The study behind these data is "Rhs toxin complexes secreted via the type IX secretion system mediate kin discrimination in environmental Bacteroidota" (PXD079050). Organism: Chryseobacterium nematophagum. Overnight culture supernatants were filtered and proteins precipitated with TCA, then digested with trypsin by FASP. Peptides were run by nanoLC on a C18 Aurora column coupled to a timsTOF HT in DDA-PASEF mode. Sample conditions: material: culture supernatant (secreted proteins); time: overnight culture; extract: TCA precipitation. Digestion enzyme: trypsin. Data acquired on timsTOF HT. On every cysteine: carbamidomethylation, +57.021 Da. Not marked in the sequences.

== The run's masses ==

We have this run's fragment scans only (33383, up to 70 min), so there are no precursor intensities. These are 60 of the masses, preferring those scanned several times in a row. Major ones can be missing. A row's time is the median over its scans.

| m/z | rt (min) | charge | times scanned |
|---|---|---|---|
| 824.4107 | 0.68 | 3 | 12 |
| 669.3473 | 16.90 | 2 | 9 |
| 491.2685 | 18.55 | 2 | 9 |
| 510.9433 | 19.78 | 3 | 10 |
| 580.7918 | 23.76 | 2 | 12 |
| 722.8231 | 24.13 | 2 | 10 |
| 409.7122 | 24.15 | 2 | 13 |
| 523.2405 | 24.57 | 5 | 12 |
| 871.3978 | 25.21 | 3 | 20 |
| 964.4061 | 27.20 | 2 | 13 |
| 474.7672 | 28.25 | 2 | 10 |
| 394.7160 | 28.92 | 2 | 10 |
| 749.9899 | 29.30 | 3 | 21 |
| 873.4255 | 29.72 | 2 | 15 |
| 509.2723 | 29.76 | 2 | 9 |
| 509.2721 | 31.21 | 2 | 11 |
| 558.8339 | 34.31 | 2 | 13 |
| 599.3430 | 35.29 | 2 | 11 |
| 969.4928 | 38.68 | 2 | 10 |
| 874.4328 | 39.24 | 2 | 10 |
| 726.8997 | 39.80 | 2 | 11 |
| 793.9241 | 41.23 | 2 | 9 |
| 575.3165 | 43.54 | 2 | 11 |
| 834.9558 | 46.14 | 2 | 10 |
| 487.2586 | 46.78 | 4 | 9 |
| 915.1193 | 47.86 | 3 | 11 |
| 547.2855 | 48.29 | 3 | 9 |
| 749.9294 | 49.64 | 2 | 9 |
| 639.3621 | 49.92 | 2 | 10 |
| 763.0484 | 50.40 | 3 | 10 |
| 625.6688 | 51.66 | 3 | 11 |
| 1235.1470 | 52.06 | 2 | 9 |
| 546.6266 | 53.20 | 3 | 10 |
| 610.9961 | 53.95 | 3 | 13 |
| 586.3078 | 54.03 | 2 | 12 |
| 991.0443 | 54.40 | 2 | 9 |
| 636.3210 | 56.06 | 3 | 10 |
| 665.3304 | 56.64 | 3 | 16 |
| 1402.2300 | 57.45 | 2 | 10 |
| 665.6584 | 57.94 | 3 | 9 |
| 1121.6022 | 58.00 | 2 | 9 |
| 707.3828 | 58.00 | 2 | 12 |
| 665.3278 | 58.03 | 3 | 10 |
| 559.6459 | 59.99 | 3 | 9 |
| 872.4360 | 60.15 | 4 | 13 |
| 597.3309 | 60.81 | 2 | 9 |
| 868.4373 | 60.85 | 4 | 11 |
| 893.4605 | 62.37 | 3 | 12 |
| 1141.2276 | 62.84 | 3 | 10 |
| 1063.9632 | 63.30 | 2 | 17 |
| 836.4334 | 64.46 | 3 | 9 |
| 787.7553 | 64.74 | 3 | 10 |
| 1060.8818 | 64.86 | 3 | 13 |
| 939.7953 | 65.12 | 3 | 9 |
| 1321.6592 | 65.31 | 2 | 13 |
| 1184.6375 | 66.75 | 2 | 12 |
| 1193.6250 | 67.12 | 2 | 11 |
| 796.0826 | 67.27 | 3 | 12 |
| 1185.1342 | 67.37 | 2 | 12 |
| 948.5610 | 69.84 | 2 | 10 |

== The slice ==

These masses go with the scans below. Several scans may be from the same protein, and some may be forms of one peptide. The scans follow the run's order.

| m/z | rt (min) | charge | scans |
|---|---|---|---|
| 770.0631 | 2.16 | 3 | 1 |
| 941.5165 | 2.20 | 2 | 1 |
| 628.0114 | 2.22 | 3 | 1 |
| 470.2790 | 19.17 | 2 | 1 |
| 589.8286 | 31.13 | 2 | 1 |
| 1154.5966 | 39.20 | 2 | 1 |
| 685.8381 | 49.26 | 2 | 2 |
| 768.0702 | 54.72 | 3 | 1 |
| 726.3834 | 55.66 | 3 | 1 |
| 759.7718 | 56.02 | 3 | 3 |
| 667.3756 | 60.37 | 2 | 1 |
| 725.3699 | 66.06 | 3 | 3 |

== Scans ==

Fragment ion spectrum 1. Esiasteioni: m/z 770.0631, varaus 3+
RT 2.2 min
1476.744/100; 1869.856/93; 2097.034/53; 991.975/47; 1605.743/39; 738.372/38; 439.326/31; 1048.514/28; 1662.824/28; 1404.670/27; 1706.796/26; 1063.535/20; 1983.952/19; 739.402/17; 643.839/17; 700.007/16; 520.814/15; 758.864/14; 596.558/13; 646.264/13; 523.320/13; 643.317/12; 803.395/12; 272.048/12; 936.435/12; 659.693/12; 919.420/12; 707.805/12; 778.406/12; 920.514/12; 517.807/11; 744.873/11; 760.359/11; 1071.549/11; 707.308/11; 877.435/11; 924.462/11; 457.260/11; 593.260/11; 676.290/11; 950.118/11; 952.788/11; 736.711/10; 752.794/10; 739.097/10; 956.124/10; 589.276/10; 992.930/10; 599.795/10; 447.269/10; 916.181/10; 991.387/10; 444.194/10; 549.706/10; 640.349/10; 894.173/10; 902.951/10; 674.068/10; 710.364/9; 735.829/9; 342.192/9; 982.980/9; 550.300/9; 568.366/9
Best candidate: LVILYTSNVDEQHSYIQSAK - 0.90
From: Chaperone protein HtpG (htpG, A0A3M7L7I2)
Peaks accounted for: b(4)+ (439.326); y(7)-H2O+ (778.406); y(17)++ (991.975); y(18)++ (1048.514); y(12)+ (1404.670); y(14)+ (1605.743); y(15)+ (1706.796); y(16)+ (1869.856)

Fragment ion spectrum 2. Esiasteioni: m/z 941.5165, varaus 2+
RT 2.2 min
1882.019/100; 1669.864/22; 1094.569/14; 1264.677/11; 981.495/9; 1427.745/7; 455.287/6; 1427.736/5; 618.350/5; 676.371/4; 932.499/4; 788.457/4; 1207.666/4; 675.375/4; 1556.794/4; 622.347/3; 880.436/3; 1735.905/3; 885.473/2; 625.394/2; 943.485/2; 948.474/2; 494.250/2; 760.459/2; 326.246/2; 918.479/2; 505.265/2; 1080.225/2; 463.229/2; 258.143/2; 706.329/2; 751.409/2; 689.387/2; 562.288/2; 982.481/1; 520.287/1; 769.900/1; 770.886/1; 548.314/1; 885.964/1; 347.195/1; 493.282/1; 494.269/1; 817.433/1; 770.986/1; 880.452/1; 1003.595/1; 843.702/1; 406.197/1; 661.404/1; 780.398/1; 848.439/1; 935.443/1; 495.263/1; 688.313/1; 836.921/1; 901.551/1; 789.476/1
Best candidate: IVIEYGIITEEKFAEK - 0.99
From: Chaperone protein HtpG (htpG, A0A3M7L7I2)
Peaks accounted for: y(2)-H2O+ (258.143); b(3)+ (326.246); y(3)+ (347.195); IEY internal (406.197); b(4)+ (455.287); y(4)+ (494.269); VIEY internal (505.265); b(5)+ (618.350); y(5)+ (622.347); b(6)+ (675.375); y(6)+ (751.409); a(7)+ (760.459); y(13)-H2O++ (769.900); b(7)+ (788.457); y(7)+ (880.436); b(8)+ (901.551); precursor-H2O++ (932.499); y(8)+ (981.495); y(9)+ (1094.569); y(10)+ (1207.666); y(11)+ (1264.677); y(12)+ (1427.745); y(13)+ (1556.794); y(14)+ (1669.864); b(15)+ (1735.905); precursor+ (1882.019)

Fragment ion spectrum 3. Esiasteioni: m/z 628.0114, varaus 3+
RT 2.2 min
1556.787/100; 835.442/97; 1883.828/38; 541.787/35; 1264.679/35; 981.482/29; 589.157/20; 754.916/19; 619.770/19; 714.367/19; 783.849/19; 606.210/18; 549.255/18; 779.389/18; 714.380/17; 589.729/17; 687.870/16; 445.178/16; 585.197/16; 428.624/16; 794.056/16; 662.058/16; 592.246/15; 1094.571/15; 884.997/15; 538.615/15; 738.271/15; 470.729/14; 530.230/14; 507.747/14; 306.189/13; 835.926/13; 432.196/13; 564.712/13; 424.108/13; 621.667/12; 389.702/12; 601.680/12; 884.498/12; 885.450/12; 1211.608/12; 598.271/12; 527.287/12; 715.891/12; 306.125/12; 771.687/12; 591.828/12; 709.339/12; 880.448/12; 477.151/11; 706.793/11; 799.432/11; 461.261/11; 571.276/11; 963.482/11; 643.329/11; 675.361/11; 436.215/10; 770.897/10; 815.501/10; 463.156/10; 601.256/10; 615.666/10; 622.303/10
Same neutral mass as scan 2, at another charge and at about the same time. Recurring here: that scan's b(6)+, y(7)+, y(8)+, y(9)+, y(11)+ and y(13)+.
Best candidate: IVIEYGIITEEKFAEK - 0.99
From: Chaperone protein HtpG (htpG, A0A3M7L7I2)
Peaks accounted for: b(6)+ (675.361); y(12)++ (714.380); y(14)++ (835.442); y(7)+ (880.448); y(8)-H2O+ (963.482); y(8)+ (981.482); y(9)+ (1094.571); y(11)+ (1264.679); y(13)+ (1556.787)

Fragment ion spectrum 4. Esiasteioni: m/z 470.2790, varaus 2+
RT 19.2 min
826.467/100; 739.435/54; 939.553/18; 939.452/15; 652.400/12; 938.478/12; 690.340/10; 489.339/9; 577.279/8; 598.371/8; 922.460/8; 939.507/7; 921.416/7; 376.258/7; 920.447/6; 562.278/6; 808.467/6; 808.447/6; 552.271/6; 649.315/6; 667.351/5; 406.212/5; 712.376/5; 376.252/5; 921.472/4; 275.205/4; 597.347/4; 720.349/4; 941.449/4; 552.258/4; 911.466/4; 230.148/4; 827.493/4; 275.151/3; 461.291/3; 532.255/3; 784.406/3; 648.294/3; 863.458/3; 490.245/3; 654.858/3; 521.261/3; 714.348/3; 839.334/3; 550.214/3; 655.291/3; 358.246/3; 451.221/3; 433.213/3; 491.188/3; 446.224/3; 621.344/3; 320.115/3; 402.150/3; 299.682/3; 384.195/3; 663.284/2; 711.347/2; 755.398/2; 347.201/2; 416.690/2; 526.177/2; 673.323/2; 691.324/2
Best candidate: ISSYITKK - 0.99
From: Chaperone protein HtpG (htpG, A0A3M7L7I2)
Peaks accounted for: TK internal (230.148); y(2)+ (275.205); y(3)-H2O+ (358.246); y(3)+ (376.258); b(4)-H2O+ (433.213); b(4)+ (451.221); y(4)+ (489.339); y(5)+ (652.400); y(6)+ (739.435); y(7)-H2O+ (808.447); y(7)+ (826.467); precursor+ (939.553)

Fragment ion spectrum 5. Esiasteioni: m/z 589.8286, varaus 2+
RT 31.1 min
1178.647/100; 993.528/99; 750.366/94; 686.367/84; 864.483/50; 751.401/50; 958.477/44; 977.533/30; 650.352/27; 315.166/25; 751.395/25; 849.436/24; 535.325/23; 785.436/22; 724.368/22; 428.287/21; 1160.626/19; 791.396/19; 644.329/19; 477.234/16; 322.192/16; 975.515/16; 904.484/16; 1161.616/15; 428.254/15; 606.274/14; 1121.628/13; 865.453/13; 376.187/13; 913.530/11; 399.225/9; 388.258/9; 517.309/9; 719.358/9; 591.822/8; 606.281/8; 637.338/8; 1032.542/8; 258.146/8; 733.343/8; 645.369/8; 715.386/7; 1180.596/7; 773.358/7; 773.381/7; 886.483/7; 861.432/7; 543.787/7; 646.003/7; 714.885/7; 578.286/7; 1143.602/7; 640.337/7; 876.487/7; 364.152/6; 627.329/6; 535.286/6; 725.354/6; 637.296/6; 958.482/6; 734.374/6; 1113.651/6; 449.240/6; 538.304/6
Best candidate: GKELTDFIQK - 0.99
From: Chaperone protein HtpG (htpG, A0A3M7L7I2)
Peaks accounted for: y(2)-NH3+ (258.146); b(3)+ (315.166); TDF internal (364.152); DFI internal (376.187); y(3)+ (388.258); b(4)+ (428.254); LTDF internal (477.234); y(4)+ (535.325); b(6)+ (644.329); y(5)+ (650.352); y(6)-NH3+ (734.374); y(6)+ (751.401); b(7)-H2O+ (773.381); b(7)+ (791.396); y(7)+ (864.483); a(8)+ (876.487); b(8)-H2O+ (886.483); b(8)+ (904.484); y(8)-H2O+ (975.515); y(8)+ (993.528); b(9)+ (1032.542); y(9)+ (1121.628); precursor+ (1178.647)

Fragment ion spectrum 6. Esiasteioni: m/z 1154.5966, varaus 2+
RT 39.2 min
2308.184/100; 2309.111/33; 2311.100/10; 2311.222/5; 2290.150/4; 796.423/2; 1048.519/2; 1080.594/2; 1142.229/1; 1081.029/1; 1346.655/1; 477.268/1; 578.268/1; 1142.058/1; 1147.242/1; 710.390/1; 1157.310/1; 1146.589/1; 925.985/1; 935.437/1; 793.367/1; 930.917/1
Best candidate: LVILYTSNVDEQHSYIQSAK - 0.60; or anything else - 0.40
From: Chaperone protein HtpG (htpG, A0A3M7L7I2), if the peptide is right
Peaks accounted for: y(7)+ (796.423); y(16)++ (935.437); y(18)++ (1048.519); precursor+ (2308.184)

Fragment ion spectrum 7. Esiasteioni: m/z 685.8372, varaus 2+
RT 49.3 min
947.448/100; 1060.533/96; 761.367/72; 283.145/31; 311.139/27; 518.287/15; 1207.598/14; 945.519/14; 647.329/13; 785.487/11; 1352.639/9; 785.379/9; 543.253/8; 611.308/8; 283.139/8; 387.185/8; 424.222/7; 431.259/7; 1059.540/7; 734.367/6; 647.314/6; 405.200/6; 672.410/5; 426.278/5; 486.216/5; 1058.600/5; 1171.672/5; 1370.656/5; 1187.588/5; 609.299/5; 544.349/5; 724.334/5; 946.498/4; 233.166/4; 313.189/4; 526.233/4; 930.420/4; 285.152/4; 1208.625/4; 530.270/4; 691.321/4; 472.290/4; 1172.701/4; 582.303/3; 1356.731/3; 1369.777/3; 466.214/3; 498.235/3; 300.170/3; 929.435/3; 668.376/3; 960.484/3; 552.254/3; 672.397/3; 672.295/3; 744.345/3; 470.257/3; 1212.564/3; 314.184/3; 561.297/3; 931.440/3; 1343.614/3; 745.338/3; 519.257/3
Best candidate: YFLWNELEEK - 0.99
From: Chaperone protein HtpG (htpG, A0A3M7L7I2)
Peaks accounted for: a(2)+ (283.145); LW internal (300.170); b(2)+ (311.139); y(3)-H2O+ (387.185); y(3)+ (405.200); b(3)+ (424.222); y(4)+ (518.287); LWNE internal (543.253); y(5)+ (647.329); b(5)+ (724.334); y(6)-NH3+ (744.345); y(6)+ (761.367); y(7)-H2O+ (929.435); y(7)-NH3+ (930.420); y(7)+ (947.448); y(8)+ (1060.533); y(9)+ (1207.598); precursor+ (1370.656)

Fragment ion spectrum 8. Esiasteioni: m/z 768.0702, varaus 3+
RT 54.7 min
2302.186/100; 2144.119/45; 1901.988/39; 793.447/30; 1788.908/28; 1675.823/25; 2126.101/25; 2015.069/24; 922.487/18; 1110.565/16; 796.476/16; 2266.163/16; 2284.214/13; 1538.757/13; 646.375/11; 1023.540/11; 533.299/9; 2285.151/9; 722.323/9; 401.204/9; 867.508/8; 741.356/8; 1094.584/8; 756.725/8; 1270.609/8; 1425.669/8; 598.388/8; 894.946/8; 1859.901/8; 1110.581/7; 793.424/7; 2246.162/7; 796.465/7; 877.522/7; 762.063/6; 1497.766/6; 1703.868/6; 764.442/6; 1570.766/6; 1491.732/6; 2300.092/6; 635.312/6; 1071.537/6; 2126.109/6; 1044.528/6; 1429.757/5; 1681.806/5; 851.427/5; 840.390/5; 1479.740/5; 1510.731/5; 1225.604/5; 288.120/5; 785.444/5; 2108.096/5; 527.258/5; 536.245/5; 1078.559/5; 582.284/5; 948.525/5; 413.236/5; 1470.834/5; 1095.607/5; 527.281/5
Best candidate: GTEIILHIAEDSTEFLEEKK - 0.99
From: Chaperone protein HtpG (htpG, A0A3M7L7I2)
Peaks accounted for: b(3)+ (288.120); b(4)+ (401.204); y(4)+ (533.299); y(5)+ (646.375); precursor-H2O+++ (762.063); b(7)+ (764.442); y(6)+ (793.447); b(8)+ (877.522); y(15)++ (894.946); y(7)+ (922.487); y(8)+ (1023.540); b(19)++ (1078.559); y(9)+ (1110.565); y(10)+ (1225.604); y(12)+ (1425.669); b(14)-H2O+ (1491.732); y(13)+ (1538.757); y(14)+ (1675.823); y(15)+ (1788.908); y(16)+ (1901.988); y(17)+ (2015.069); y(18)-H2O+ (2126.101); y(18)+ (2144.119); precursor+ (2302.186)

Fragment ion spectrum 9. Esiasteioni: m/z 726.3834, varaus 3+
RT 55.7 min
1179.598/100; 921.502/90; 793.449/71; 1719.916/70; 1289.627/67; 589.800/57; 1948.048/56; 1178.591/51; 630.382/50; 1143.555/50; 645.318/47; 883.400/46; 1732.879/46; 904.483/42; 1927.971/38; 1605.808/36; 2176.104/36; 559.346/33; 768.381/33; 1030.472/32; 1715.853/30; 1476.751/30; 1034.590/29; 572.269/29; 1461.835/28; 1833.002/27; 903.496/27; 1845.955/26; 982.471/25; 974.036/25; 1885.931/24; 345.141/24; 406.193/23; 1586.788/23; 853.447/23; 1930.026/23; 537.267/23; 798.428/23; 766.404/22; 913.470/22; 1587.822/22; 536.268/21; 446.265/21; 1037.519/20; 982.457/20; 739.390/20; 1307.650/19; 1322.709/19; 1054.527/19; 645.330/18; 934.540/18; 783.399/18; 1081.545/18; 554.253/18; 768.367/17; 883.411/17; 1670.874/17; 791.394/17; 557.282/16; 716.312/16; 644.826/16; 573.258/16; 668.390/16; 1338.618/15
Best candidate: TENLEEKEGLIQYALDLAK - 0.99
From: Chaperone protein HtpG (htpG, A0A3M7L7I2)
Peaks accounted for: b(3)+ (345.141); y(4)+ (446.265); y(5)+ (559.346); y(6)+ (630.382); b(6)+ (716.312); y(7)+ (793.449); y(8)-H2O+ (903.496); y(8)-NH3+ (904.483); y(8)+ (921.502); y(17)++ (974.036); b(9)+ (1030.472); y(9)+ (1034.590); b(10)+ (1143.555); y(13)+ (1461.835); y(15)+ (1719.916); y(16)+ (1833.002); y(17)-NH3+ (1930.026)

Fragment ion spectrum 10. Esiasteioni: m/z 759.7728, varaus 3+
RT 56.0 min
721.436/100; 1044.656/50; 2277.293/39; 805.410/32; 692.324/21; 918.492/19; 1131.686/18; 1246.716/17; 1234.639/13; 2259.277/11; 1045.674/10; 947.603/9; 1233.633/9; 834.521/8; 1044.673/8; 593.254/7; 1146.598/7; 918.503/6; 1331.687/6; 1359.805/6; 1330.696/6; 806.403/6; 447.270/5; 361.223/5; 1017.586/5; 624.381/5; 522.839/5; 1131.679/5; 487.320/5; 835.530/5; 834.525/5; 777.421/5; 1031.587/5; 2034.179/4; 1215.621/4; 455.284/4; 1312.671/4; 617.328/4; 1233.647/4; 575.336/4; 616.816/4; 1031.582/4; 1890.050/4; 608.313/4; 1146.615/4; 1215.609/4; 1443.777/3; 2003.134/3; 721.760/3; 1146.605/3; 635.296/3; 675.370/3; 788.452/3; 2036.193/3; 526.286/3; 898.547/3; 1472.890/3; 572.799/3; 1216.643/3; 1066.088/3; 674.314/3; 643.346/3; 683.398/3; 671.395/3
Best candidate: DKGYEVLLLDSPIIPHVIQK - 0.99
From: Chaperone protein HtpG (htpG, A0A3M7L7I2)
Peaks accounted for: y(6)++ (361.223); IPHV internal (447.270); EVLL internal (455.284); y(4)+ (487.320); y(9)++ (522.839); b(5)+ (593.254); b(11)-H2O++ (608.313); b(11)++ (617.328); y(5)+ (624.381); y(12)-H2O++ (671.395); b(6)-H2O+ (674.314); b(6)+ (692.324); y(6)+ (721.436); b(7)+ (805.410); y(7)+ (834.521); y(7)+ M+1 (835.530); y(16)-H2O++ (898.547); b(8)+ (918.492); y(8)+ (947.603); y(18)++ (1017.586); b(9)+ (1031.582); y(9)+ (1044.656); b(19)++ (1066.088); y(10)+ (1131.686); b(10)+ (1146.605); b(11)-H2O+ (1215.621); b(11)+ (1233.633); y(11)+ (1246.716); b(12)-H2O+ (1312.671); b(12)+ (1330.696); y(12)+ (1359.805); b(13)+ (1443.777); y(13)+ (1472.890); b(17)+ (1890.050); b(18)+ (2003.134); y(18)+ (2034.179); precursor+ (2277.293)

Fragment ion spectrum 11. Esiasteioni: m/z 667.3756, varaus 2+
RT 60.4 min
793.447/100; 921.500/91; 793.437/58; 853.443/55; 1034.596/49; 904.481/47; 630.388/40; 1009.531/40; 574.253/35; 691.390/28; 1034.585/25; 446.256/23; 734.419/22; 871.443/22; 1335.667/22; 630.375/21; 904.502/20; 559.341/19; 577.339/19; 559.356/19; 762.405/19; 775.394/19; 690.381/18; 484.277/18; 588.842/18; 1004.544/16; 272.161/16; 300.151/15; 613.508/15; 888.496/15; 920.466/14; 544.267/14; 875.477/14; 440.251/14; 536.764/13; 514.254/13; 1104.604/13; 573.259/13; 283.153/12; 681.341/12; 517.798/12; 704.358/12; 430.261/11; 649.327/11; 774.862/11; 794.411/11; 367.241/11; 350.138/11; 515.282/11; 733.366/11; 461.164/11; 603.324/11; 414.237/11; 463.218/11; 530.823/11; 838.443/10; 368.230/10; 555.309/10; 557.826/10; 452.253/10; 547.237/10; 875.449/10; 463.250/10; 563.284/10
Compared with scan 9, this peptide measures about 843.39 Da lighter. The peaks in common include that scan's y(4)+, y(5)+, y(6)+, y(7)+, y(8)+ and y(9)+.
Best candidate: EGLIQYALDLAK - 0.99
From: Chaperone protein HtpG (htpG, A0A3M7L7I2)
Peaks accounted for: a(3)+ (272.161); b(3)+ (300.151); y(4)+ (446.256); y(8)-H2O++ (452.253); YALD internal (463.218); y(9)++ (517.798); y(5)+ (559.341); y(6)+ (630.388); b(6)+ (704.358); b(7)+ (775.394); y(7)+ (793.447); b(8)-NH3+ (871.443); b(8)+ (888.496); y(8)-NH3+ (904.481); y(8)+ (921.500); y(9)+ (1034.585)

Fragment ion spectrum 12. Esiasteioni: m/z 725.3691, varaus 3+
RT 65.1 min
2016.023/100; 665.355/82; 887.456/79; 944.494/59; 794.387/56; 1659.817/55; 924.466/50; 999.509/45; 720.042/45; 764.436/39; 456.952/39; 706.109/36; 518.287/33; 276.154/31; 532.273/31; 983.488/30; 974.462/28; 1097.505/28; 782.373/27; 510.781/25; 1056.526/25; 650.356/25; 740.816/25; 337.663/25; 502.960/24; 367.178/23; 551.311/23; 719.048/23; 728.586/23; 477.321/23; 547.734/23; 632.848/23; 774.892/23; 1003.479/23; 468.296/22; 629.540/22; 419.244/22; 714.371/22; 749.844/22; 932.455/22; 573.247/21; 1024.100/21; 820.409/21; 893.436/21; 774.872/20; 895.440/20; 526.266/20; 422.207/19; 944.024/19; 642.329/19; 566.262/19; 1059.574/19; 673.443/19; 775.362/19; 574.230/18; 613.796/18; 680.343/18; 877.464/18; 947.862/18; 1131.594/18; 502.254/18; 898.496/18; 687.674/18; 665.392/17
Relative to scan 8, this peptide measures about 128.10 Da lighter. Recurring here: that scan's b(7)+. Moved by the same mass: scan 8's y(6)+ to 665.355 (y(5)+ here), y(7)+ to 794.387 (y(6)+ here), y(8)+ to 895.440 (y(7)+ here), y(10)+ to 1097.505 (y(9)+ here), y(18)+ to 2016.023 (y(17)+ here).
Best candidate: GTEIILHIAEDSTEFLEEK - 0.99
From: Chaperone protein HtpG (htpG, A0A3M7L7I2)
Peaks accounted for: y(2)+ (276.154); IILH internal (477.321); y(4)+ (518.287); y(5)+ (665.355); b(7)+ (764.436); y(6)+ (794.387); y(15)++ (887.456); y(7)+ (895.440); y(17)-H2O++ (999.509); b(10)-H2O+ (1059.574); y(9)+ (1097.505); y(17)+ (2016.023)

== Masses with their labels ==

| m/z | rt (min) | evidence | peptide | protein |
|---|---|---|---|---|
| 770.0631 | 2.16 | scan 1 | LVILYTSNVDEQHSYIQSAK | htpG |
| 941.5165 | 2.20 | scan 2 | IVIEYGIITEEKFAEK | htpG |
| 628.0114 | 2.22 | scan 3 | IVIEYGIITEEKFAEK | htpG |
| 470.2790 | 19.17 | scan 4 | ISSYITKK | htpG |
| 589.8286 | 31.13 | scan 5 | GKELTDFIQK | htpG |
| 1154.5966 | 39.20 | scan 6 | LVILYTSNVDEQHSYIQSAK (uncertain) | htpG, if the peptide is right |
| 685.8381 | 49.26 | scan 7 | YFLWNELEEK | htpG |
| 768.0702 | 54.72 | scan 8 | GTEIILHIAEDSTEFLEEKK | htpG |
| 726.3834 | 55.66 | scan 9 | TENLEEKEGLIQYALDLAK | htpG |
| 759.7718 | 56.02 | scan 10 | DKGYEVLLLDSPIIPHVIQK | htpG |
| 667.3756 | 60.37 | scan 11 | EGLIQYALDLAK | htpG |
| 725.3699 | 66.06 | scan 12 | GTEIILHIAEDSTEFLEEK | htpG |

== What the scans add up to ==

- Scans 1, 2, 3, 4, 5, 7, 8, 9, 10, 11 and 12: 10 peptides of Chaperone protein HtpG (htpG, A0A3M7L7I2). These scans cover residues 167-186, 351-358, 383-398, 412-421, 433-472, 588-606 and 614-623 of its 630 residues. Scan 6 may belong here too.